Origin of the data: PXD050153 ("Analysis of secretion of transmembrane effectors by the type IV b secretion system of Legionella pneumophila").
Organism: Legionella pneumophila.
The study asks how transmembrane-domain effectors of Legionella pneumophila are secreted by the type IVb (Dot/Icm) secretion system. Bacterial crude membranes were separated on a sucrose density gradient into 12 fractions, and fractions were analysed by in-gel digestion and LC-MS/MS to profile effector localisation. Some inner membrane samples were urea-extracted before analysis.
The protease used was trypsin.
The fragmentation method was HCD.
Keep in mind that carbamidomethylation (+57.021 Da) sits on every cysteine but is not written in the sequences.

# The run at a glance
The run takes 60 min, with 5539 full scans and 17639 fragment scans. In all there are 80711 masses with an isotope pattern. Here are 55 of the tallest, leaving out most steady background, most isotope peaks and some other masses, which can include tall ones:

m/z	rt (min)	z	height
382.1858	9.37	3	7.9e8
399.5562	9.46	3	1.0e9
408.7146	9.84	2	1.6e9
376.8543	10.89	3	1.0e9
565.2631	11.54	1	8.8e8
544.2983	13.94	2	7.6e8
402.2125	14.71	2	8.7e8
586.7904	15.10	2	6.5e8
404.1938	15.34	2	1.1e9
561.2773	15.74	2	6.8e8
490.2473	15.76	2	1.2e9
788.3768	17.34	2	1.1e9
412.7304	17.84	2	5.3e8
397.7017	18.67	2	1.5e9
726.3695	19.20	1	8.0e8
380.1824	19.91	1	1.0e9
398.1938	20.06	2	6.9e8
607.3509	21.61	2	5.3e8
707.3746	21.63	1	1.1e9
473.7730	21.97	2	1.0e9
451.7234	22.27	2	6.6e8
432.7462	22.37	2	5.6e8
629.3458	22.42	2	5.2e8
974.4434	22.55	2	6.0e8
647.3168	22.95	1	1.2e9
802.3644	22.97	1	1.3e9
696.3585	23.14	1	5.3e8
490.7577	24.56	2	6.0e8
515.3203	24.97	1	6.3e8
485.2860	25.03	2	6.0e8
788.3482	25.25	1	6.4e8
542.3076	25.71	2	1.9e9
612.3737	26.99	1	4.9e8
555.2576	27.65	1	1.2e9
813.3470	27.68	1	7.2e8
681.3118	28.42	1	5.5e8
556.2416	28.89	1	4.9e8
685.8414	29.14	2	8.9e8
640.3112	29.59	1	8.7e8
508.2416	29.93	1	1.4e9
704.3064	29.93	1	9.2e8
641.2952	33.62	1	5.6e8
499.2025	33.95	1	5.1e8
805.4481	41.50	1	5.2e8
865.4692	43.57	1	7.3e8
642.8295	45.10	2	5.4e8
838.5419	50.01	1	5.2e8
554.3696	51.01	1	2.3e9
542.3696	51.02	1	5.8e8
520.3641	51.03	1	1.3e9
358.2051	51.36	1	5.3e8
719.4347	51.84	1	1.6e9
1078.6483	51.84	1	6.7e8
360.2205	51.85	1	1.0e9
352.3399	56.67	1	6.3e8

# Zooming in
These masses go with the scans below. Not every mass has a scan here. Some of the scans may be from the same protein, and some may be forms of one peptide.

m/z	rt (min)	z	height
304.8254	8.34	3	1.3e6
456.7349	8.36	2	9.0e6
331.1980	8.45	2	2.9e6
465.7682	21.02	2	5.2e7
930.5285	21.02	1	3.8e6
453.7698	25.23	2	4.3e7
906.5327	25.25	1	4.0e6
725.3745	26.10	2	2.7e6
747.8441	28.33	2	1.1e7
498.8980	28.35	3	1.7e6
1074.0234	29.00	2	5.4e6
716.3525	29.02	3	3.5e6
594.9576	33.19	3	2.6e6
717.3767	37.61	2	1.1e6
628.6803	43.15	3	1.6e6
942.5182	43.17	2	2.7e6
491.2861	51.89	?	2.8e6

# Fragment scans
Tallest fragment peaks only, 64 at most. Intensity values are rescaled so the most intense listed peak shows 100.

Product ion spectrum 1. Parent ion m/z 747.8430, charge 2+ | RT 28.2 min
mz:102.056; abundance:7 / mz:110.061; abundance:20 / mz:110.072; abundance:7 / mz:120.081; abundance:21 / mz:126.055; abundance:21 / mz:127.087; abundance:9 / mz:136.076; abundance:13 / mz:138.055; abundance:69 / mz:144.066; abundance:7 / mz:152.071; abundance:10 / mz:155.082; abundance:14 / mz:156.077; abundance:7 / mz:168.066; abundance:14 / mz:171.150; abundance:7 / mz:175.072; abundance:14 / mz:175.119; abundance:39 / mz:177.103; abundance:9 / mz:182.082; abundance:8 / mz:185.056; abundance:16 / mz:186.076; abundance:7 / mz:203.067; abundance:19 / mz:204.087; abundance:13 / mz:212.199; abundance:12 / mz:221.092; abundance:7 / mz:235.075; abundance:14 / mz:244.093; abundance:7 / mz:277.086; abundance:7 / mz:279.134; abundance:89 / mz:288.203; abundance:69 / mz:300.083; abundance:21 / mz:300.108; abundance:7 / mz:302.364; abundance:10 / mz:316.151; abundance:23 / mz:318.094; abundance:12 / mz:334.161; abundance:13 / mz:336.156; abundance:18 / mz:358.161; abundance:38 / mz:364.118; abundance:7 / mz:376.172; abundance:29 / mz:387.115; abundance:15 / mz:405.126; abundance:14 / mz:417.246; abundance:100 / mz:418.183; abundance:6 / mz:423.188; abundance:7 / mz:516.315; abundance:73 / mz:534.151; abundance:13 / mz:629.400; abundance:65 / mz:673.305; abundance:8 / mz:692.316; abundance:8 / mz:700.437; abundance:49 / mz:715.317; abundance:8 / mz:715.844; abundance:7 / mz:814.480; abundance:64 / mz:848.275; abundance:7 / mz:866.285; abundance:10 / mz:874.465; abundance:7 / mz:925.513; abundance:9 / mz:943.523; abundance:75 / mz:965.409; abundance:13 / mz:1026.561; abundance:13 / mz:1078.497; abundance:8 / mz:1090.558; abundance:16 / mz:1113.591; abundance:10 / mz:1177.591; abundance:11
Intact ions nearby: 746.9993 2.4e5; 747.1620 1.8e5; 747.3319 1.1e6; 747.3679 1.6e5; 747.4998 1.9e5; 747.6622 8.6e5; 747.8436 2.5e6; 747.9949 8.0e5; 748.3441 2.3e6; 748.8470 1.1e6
Call: DSDSM(ox)ENALVELR (prob. 99%)
Peak identities:
102.06 imm. E
175.07 a2
175.12 y1
185.06 b2-H2O
203.07 b2
235.08 int(SM(ox))
244.09 int(EN)
277.09 int(M(ox)E)
288.20 y2
300.08 b3-H2O
318.09 b3
364.12 int(SM(ox)E)
387.12 b4-H2O
405.13 b4
417.25 y3
516.32 y4
534.15 b5-H2O
629.40 y5
700.44 y6
715.84 prec-CH4SO++
814.48 y7
848.28 b8-H2O
866.29 b8
925.51 y8-H2O
943.52 y8
1026.56 y9-CH4SO
1090.56 y9
1113.59 y10-CH4SO
1177.59 y10

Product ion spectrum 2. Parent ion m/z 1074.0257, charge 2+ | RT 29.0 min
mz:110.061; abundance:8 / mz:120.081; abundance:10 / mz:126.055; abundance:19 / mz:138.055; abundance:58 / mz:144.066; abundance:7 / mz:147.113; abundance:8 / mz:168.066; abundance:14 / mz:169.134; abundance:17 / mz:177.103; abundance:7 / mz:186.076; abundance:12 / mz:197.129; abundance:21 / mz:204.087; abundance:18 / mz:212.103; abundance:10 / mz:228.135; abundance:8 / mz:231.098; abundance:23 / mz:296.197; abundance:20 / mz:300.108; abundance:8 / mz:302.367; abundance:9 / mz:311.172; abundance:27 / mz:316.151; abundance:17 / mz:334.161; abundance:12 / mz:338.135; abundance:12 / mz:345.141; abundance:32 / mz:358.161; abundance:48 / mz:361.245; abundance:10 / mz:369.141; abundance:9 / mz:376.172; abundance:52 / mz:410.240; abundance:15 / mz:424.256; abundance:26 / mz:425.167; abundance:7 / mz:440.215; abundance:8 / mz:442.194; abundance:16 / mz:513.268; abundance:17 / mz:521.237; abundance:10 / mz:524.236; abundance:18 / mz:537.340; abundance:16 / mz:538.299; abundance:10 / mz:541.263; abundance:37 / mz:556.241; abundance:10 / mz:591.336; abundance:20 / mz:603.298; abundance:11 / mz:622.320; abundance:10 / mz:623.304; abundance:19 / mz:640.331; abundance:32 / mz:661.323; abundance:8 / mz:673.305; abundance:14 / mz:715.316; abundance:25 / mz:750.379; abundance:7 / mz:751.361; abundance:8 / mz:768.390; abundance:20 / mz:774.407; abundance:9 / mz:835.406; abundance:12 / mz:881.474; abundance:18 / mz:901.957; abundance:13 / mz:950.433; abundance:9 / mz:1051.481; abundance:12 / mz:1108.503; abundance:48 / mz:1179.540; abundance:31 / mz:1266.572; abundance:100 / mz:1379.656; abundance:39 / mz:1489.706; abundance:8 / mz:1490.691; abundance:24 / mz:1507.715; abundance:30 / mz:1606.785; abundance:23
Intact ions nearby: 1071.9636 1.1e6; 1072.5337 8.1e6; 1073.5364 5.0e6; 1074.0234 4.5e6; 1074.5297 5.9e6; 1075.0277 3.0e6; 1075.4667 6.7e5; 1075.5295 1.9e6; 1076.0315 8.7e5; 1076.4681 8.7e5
Call: TENPVVQISAGTDEDTETIK (prob. 99%)
Peak identities:
147.11 y1
169.13 int(PV-CO)
197.13 int(PV)
212.10 int(NP)
228.14 int(VQ)
231.10 b2
296.20 int(PVV)
311.17 int(NPV)
345.14 b3
361.25 y3
410.24 int(NPVV)
424.26 int(PVVQ)
425.17 b4-NH3
440.22 int(ENPV)
442.19 b4
513.27 a5
524.24 b5-NH3
537.34 int(PVVQI)
541.26 b5
591.34 y5
622.32 b6-H2O
623.30 b6-NH3
640.33 b6
750.38 b7-H2O
751.36 b7-NH3
768.39 b7
835.41 y7
881.47 b8
901.96 y17++
950.43 y8
1051.48 y9
1108.50 y10
1179.54 y11
1266.57 y12
1379.66 y13
1489.71 y14-H2O
1490.69 y14-NH3
1507.72 y14
1606.79 y15

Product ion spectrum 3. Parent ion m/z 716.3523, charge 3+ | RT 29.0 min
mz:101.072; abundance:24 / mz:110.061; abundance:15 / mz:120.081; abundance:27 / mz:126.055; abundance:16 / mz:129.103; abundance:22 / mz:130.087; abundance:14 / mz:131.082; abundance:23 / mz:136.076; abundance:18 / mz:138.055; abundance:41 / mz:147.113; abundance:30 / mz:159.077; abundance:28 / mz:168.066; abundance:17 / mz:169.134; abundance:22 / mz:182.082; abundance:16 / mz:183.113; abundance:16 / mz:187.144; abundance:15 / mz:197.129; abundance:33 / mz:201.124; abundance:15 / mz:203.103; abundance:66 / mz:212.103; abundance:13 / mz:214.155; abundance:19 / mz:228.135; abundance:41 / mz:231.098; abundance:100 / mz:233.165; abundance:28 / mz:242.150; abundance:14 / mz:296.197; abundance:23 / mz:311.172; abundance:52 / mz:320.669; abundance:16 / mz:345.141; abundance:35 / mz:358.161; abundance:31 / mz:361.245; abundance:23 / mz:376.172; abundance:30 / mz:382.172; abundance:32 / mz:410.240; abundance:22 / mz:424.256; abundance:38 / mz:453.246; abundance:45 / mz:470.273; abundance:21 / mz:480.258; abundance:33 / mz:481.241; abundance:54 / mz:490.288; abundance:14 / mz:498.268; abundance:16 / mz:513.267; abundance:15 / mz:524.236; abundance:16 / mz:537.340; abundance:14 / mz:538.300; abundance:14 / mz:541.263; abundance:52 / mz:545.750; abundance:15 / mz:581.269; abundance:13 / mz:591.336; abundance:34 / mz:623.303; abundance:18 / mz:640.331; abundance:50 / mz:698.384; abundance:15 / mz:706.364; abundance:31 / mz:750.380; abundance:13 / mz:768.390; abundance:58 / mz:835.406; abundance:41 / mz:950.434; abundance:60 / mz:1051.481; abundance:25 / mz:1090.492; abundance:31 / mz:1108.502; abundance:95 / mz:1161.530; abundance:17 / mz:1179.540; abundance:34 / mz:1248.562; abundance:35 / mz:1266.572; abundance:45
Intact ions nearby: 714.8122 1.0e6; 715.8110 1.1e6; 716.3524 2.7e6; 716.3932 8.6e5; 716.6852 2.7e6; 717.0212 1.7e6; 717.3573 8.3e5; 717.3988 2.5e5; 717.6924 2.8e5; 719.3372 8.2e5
Same neutral mass as scan 2, at another charge and at about the same time. Shared peaks include scan 2's y3, y5, y7, y8, y9, y10, y11 and y12.
Call: TENPVVQISAGTDEDTETIK (prob. 99%)
Peak identities:
101.07 imm. Q
129.10 y1-H2O
130.09 y1-NH3
131.08 int(SA-CO)
147.11 y1
159.08 int(SA)
169.13 int(PV-CO)
183.11 int(IS-H2O)
197.13 int(PV)
201.12 int(IS)
203.10 a2
212.10 int(NP)
214.16 int(QI-CO)
228.14 int(VQ)
231.10 b2
242.15 int(QI)
296.20 int(PVV)
311.17 int(NPV)
345.14 b3
361.25 y3
410.24 int(NPVV)
424.26 int(PVVQ)
490.29 y4
513.27 a5
524.24 b5-NH3
537.34 int(PVVQI)
541.26 b5
545.75 y10-H2O++
581.27 y11-H2O++
591.34 y5
623.30 b6-NH3
640.33 b6
706.36 y6
750.38 b7-H2O
768.39 b7
835.41 y7
950.43 y8
1051.48 y9
1090.49 y10-H2O
1108.50 y10
1161.53 y11-H2O
1179.54 y11
1248.56 y12-H2O
1266.57 y12

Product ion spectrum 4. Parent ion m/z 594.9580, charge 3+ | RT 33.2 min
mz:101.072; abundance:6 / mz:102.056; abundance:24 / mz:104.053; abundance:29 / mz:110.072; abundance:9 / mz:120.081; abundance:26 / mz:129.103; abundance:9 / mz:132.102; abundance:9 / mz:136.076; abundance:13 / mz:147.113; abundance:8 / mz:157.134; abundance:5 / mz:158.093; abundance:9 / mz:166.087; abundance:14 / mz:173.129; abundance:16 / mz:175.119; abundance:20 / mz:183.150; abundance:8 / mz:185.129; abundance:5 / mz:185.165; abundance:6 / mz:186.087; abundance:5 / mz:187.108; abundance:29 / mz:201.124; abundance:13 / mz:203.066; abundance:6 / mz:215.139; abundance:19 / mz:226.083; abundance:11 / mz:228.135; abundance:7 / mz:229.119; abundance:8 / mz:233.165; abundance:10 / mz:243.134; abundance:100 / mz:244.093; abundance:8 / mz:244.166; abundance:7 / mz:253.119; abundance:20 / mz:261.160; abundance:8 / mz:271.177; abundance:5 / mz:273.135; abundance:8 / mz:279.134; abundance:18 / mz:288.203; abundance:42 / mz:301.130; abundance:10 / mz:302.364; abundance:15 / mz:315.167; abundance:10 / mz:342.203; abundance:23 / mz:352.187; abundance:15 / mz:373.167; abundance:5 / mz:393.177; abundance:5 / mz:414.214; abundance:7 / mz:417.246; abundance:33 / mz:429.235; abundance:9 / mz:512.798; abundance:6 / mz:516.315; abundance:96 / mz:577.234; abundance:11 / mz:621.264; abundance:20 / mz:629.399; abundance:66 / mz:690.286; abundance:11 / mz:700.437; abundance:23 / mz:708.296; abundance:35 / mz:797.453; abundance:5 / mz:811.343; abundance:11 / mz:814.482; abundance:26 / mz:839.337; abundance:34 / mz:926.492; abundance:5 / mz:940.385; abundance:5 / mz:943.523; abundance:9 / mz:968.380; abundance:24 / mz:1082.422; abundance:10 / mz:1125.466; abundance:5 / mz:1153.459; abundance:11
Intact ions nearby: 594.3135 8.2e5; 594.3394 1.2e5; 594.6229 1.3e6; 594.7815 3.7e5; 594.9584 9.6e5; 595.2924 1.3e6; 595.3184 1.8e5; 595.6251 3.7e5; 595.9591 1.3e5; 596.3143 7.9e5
Call: FRDSDSMENALVELR via the M+1 peak (prob. 99%)
Peak identities:
102.06 imm. E
104.05 imm. M
120.08 imm. F
157.13 int(AL-CO)
158.09 y1-NH3
175.12 y1
185.13 int(AL)
186.09 int(NA)
201.12 int(VE-CO)
203.07 int(DS)
215.14 int(EL-CO)
226.08 int(EN-H2O)
229.12 int(VE)
243.13 int(EL)
244.09 int(EN)
271.18 y2-NH3
288.20 y2
342.20 int(LVE)
417.25 y3
516.32 y4
577.23 b10++
621.26 b5
629.40 y5
690.29 b6-H2O
700.44 y6
708.30 b6
797.45 y7-NH3
811.34 a7
814.48 y7
839.34 b7
926.49 y8-NH3
940.39 a8
943.52 y8
968.38 b8
1082.42 b9
1125.47 a10
1153.46 b10

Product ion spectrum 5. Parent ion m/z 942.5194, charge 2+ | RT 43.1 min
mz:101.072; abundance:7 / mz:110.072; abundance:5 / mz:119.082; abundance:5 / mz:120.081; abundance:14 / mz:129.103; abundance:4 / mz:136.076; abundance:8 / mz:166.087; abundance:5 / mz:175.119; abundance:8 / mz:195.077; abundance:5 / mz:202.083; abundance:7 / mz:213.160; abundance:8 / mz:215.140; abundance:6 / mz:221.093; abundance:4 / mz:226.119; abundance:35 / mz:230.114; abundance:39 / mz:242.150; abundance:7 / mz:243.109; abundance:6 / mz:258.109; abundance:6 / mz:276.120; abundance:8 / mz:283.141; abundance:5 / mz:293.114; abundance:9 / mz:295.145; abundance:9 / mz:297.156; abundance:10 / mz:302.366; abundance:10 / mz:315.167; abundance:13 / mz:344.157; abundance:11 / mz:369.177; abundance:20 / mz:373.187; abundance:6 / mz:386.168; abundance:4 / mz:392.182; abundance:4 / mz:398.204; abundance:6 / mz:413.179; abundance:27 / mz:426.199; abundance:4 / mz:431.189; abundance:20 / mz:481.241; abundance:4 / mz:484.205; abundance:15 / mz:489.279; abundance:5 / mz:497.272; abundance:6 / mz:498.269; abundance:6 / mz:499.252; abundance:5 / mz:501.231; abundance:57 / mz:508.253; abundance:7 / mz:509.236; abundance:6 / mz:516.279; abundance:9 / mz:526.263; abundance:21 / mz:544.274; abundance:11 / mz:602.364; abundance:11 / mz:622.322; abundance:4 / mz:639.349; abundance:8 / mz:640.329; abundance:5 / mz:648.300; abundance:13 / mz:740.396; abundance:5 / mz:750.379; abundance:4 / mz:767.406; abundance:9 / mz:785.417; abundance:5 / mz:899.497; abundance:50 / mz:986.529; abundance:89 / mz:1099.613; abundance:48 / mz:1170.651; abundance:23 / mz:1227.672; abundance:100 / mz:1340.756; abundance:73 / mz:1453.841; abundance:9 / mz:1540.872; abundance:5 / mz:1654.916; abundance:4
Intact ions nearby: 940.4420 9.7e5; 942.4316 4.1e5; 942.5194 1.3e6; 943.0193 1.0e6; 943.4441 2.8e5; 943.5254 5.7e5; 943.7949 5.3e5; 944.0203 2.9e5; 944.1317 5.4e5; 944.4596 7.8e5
Call: TQNSILGAISPAELNSIR (prob. 99%)
Peak identities:
101.07 imm. Q
175.12 y1
202.08 int(NS)
230.11 b2
242.15 int(LGA)
243.11 int(QN)
297.16 int(NSI-H2O)
315.17 int(NSI)
344.16 b3
413.18 b4-H2O
431.19 b4
489.28 y4
516.28 a5
526.26 b5-H2O
544.27 b5
602.36 y5
639.35 b6-H2O
640.33 b6-NH3
767.41 b8-H2O
785.42 b8
899.50 y8
986.53 y9
1099.61 y10
1170.65 y11
1227.67 y12
1340.76 y13
1453.84 y14
1540.87 y15
1654.92 y16

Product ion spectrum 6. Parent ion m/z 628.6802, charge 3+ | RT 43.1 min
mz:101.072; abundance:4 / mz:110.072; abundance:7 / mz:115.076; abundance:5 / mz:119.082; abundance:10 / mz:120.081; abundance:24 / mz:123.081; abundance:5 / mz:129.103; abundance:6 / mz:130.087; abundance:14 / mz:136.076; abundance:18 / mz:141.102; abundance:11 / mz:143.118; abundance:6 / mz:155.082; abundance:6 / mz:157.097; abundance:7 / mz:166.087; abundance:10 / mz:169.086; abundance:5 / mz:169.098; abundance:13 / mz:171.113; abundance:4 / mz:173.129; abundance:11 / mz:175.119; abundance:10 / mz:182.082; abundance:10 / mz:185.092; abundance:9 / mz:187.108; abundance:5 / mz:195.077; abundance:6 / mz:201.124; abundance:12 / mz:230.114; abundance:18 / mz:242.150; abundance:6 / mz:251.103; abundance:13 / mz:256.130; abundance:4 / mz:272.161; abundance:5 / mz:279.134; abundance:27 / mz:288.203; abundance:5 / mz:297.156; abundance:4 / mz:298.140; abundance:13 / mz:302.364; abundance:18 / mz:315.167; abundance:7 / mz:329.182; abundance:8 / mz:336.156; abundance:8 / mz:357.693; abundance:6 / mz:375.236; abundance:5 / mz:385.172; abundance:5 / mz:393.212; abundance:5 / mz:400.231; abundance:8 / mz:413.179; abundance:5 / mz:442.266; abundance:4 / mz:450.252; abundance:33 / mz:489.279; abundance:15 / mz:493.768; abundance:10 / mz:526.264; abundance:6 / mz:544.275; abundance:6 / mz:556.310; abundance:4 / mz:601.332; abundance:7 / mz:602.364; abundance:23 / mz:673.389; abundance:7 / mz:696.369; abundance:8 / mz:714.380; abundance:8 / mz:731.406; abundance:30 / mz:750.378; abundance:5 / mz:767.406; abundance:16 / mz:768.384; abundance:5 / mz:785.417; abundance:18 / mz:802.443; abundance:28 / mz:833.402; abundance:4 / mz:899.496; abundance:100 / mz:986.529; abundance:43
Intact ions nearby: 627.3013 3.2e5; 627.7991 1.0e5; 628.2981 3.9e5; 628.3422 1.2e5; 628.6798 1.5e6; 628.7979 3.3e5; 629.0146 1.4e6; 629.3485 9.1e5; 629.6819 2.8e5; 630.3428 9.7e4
Same neutral mass as scan 5, in a different charge state and at about the same time. Recurring here: scan 5's b2, b5, b8, y1, y4, y5, y8 and y9.
Call: TQNSILGAISPAELNSIR (prob. 99%)
Peak identities:
101.07 imm. Q
141.10 int(PA-CO)
143.12 int(LG-CO)
157.10 int(SP-CO)
169.10 int(PA)
171.11 int(LG)
173.13 int(SI-CO)
175.12 y1
185.09 int(SP)
201.12 int(SI)
230.11 b2
242.15 int(LGA)
256.13 int(SPA)
272.16 int(AIS)
288.20 y2
297.16 int(NSI-H2O)
298.14 int(PAE)
315.17 int(NSI)
329.18 int(GAIS)
357.69 y6-NH3++
375.24 y3
385.17 int(SPAE)
393.21 y7-NH3++
413.18 b4-H2O
450.25 y8++
489.28 y4
493.77 y9++
526.26 b5-H2O
544.28 b5
602.36 y5
696.37 b7-H2O
714.38 b7
731.41 y6
767.41 b8-H2O
768.38 b8-NH3
785.42 b8
802.44 y7
899.50 y8
986.53 y9

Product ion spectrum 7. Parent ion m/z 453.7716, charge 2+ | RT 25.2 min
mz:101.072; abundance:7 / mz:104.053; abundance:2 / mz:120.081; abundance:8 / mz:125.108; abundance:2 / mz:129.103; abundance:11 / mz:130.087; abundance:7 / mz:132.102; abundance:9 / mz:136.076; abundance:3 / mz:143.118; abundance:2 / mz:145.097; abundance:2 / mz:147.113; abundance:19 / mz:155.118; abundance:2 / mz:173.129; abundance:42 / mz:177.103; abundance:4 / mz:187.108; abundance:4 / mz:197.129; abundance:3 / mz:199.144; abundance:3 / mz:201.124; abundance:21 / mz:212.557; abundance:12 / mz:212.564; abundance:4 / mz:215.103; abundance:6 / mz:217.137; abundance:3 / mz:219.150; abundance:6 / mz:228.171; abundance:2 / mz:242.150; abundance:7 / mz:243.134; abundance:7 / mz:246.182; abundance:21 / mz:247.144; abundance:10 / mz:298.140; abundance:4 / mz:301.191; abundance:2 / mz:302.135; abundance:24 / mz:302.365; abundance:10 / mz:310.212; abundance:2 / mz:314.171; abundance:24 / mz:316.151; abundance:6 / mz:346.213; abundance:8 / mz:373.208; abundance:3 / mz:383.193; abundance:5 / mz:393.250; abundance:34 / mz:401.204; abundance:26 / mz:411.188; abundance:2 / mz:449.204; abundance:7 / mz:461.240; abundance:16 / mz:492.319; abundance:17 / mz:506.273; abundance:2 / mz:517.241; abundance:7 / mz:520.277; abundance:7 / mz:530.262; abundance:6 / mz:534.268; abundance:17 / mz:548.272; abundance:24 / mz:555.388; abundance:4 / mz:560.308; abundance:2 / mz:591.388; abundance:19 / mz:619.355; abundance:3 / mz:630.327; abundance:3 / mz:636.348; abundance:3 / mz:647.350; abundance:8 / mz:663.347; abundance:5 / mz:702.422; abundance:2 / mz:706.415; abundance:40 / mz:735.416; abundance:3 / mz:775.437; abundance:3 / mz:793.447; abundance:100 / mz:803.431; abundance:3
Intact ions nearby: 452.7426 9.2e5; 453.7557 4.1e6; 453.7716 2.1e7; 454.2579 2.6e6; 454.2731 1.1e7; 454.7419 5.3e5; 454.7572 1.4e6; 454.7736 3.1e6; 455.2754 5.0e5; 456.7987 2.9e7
Call: ISDVVFVK (prob. 99%)
Peak identities:
120.08 imm. F
129.10 y1-H2O
130.09 y1-NH3
147.11 y1
173.13 a2
187.11 int(DV-CO)
199.14 int(VV)
201.12 b2
215.10 int(DV)
219.15 int(VF-CO)
228.17 y2-H2O
246.18 y2
247.14 int(VF)
298.14 b3-H2O
302.14 int(SDV)
314.17 int(DVV)
316.15 b3
346.21 int(VVF)
393.25 y3
401.20 int(SDVV)
461.24 int(DVVF)
492.32 y4
591.39 y5
706.42 y6
775.44 y7-H2O
793.45 y7

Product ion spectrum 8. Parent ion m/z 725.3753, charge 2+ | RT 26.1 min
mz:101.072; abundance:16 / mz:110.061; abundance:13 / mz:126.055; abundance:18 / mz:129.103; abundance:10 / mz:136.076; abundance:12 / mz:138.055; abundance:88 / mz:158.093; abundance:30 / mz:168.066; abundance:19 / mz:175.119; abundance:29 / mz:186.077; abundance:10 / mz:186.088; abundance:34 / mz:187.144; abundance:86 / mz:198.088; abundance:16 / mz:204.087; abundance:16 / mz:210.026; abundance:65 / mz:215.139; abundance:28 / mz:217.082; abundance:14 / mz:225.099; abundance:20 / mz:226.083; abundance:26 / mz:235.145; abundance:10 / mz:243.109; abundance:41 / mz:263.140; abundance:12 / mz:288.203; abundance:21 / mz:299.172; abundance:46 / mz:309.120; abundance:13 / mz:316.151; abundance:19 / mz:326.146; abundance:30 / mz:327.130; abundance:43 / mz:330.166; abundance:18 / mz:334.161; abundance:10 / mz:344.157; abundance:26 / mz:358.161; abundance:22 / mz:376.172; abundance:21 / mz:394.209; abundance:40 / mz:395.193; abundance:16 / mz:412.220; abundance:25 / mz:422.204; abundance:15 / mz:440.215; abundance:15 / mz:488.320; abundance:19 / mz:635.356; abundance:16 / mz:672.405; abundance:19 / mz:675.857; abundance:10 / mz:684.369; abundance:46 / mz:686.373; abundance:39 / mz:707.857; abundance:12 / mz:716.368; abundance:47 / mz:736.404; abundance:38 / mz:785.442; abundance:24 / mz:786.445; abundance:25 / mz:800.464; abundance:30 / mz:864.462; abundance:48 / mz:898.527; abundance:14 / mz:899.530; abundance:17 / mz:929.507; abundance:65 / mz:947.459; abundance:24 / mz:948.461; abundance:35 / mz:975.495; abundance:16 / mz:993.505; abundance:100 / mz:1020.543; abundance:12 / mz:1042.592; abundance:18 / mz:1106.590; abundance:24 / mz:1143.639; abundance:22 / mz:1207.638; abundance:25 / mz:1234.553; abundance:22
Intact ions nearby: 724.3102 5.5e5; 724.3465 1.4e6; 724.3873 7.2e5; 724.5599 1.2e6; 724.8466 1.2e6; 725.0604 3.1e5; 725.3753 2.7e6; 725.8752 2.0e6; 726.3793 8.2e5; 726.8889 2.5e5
Call: QNTIEQTM(ox)SILR (prob. 99%)
Peak identities:
101.07 a1
158.09 y1-NH3
175.12 y1
225.10 b2-H2O
226.08 b2-NH3
243.11 b2
288.20 y2
326.15 b3-H2O
327.13 b3-NH3
344.16 b3
440.22 b4-NH3
488.32 y4
635.36 y5
672.41 y6-CH4SO
716.37 prec-H2O++
736.40 y6
800.46 y7-CH4SO
864.46 y7
929.51 y8-CH4SO
975.50 y8-H2O
993.51 y8
1042.59 y9-CH4SO
1106.59 y9
1143.64 y10-CH4SO
1207.64 y10

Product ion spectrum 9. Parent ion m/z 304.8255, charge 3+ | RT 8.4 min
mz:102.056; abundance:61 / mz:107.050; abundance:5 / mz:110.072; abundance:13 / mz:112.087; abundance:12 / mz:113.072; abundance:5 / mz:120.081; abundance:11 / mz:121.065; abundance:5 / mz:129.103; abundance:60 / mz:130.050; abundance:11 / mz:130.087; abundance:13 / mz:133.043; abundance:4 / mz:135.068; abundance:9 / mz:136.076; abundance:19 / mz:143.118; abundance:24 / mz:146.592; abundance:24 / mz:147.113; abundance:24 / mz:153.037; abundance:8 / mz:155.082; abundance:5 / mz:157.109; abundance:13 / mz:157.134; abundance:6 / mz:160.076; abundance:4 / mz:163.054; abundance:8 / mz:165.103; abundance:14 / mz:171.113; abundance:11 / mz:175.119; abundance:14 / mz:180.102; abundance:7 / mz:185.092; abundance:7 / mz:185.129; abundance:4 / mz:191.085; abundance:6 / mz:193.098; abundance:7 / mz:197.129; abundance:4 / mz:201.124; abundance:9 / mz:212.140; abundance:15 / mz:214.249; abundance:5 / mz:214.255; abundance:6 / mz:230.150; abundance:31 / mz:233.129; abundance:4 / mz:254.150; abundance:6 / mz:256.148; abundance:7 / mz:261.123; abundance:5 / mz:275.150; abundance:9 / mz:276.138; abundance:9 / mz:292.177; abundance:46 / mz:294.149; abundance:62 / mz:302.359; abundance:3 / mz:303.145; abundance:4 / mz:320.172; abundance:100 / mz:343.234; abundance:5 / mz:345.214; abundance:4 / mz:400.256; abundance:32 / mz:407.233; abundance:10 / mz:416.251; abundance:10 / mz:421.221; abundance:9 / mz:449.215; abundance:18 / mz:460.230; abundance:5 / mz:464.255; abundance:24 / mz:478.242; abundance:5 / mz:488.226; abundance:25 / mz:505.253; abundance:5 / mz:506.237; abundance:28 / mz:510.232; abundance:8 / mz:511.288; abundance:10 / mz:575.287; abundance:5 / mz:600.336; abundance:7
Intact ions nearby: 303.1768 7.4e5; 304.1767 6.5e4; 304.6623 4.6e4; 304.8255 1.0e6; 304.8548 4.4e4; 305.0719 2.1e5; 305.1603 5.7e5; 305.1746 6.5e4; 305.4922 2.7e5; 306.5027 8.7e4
Call: RYEGIM(ox)K (prob. 99%)
Peak identities:
102.06 imm. E
112.09 imm. R-NH3
129.10 y1-H2O
130.09 y1-NH3
136.08 imm. Y
143.12 int(GI-CO)
147.11 y1
171.11 int(GI)
230.15 y2-CH4SO
276.14 y2-H2O
292.18 a2
294.15 y2
303.15 b2-NH3
320.17 b2
343.23 y3-CH4SO
400.26 y4-CH4SO
407.23 y3
421.22 a3
449.22 b3
464.26 y4
478.24 a4
488.23 b4-H2O
506.24 b4
575.29 y5-H2O

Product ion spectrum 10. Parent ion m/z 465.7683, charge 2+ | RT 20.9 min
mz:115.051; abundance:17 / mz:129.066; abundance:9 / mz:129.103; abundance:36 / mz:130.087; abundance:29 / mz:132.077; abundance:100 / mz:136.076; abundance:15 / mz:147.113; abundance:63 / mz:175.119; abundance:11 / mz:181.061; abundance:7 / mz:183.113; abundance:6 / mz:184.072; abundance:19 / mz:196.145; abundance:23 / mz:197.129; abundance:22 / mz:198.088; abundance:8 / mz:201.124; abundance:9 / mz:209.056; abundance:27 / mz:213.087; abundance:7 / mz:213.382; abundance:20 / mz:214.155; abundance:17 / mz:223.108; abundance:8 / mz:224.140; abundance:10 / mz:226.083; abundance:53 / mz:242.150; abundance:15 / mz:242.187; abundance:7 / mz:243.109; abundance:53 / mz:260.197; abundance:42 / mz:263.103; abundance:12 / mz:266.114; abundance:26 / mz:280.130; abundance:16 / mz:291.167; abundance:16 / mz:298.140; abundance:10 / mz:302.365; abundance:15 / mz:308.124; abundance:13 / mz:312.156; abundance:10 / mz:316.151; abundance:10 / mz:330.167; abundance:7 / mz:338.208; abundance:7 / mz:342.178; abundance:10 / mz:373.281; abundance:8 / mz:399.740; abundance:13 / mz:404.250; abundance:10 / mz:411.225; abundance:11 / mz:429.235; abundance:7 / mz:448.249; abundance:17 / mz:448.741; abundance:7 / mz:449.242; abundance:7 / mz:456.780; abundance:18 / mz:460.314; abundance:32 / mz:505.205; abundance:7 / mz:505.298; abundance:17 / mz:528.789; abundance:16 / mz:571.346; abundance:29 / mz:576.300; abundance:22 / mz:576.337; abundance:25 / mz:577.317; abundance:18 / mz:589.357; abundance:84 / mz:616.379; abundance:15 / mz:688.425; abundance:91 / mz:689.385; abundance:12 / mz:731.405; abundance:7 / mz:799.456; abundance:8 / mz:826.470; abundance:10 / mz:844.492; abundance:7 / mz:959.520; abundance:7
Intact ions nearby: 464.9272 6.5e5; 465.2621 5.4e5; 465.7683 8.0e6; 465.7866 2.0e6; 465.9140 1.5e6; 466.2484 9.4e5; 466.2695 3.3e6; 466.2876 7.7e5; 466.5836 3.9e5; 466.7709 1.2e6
Call: NQVESILK (prob. 99%)
Peak identities:
129.10 y1-H2O
130.09 y1-NH3
147.11 y1
226.08 b2-NH3
242.19 y2-H2O
243.11 b2
260.20 y2
298.14 int(VES-H2O)
312.16 int(ESI-H2O)
316.15 int(VES)
330.17 int(ESI)
342.18 b3
373.28 y3
399.74 y7-H2O++
429.24 int(VESI)
460.31 y4
571.35 y5-H2O
589.36 y5
688.43 y6
799.46 y7-NH3
Looks chimeric with: NQPPDLDEALKR, charge 3, m/z 465.91; its peaks: y1 175.12, y5 616.38, y6 731.41, y7 844.49, y8 959.52

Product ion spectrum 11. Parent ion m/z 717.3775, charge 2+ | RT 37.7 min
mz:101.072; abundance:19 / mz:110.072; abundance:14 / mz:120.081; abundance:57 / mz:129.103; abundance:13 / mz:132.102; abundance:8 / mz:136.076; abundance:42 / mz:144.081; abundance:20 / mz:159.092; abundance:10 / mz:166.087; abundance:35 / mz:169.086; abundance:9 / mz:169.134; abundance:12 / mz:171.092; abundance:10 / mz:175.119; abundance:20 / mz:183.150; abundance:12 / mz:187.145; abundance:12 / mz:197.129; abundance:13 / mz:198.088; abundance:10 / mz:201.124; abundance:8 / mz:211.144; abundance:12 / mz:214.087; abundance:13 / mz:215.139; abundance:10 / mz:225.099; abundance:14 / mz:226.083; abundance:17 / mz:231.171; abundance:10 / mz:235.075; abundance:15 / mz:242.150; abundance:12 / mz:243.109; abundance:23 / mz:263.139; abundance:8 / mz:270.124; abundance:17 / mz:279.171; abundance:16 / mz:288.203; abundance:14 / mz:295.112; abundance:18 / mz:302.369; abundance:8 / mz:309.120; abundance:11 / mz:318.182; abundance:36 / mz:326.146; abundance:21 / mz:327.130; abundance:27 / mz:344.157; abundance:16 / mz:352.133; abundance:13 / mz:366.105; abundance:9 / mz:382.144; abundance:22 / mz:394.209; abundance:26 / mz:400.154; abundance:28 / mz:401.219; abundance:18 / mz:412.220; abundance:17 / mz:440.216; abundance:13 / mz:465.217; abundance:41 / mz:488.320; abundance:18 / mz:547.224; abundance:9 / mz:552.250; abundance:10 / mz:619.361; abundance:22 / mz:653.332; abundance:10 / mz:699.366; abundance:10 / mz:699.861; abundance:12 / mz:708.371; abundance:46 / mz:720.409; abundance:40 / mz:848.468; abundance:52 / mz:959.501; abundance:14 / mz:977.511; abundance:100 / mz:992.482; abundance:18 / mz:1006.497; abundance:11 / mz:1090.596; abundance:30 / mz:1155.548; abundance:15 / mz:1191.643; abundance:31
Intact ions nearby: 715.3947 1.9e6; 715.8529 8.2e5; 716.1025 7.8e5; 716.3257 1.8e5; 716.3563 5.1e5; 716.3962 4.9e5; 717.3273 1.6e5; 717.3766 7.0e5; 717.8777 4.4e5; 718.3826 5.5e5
Against scan 8, the neutral mass is about 16.00 Da lighter. Shared peaks include that scan's b2, b3, y1, y2 and y4. Shifted by that mass: that scan's y5 to 619.36, y6 to 720.41, y7 to 848.47, y8 to 977.51, y9 to 1090.60.
Call: QNTIEQTMSILR (prob. 99%)
Peak identities:
101.07 a1
175.12 y1
187.15 int(TI-CO)
197.13 int(TI-H2O)
201.12 int(SI)
215.14 int(TI)
225.10 b2-H2O
226.08 b2-NH3
243.11 b2
288.20 y2
326.15 b3-H2O
327.13 b3-NH3
344.16 b3
440.22 b4-NH3
488.32 y4
619.36 y5
708.37 prec-H2O++
720.41 y6
848.47 y7
959.50 y8-H2O
977.51 y8
1090.60 y9
1191.64 y10

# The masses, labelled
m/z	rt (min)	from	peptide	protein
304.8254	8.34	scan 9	RYEGIM(ox)K	secD
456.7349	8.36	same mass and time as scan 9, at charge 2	RYEGIM(ox)K	secD
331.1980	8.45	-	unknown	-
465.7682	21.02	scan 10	NQVESILK	secD
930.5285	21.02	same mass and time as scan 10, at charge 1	NQVESILK	secD
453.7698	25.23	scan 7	ISDVVFVK	secD
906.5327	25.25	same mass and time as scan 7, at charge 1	ISDVVFVK	secD
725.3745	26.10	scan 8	QNTIEQTM(ox)SILR	secD
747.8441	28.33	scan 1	DSDSM(ox)ENALVELR	secD
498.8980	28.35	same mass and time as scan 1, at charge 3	DSDSM(ox)ENALVELR	secD
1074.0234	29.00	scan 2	TENPVVQISAGTDEDTETIK	secD
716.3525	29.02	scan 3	TENPVVQISAGTDEDTETIK	secD
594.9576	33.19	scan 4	FRDSDSMENALVELR via the M+1 peak	secD
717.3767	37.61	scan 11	QNTIEQTMSILR	secD
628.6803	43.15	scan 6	TQNSILGAISPAELNSIR	secD
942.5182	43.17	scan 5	TQNSILGAISPAELNSIR	secD
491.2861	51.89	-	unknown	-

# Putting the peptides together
- Scans 1, 2, 3, 4, 5, 6, 7, 8, 9, 10 and 11: 8 peptides of Protein translocase subunit SecD (secD, A0A128WSD9). These scans cover residues 30-57, 145-151, 179-193, 196-203 and 206-235 of its 618 residues.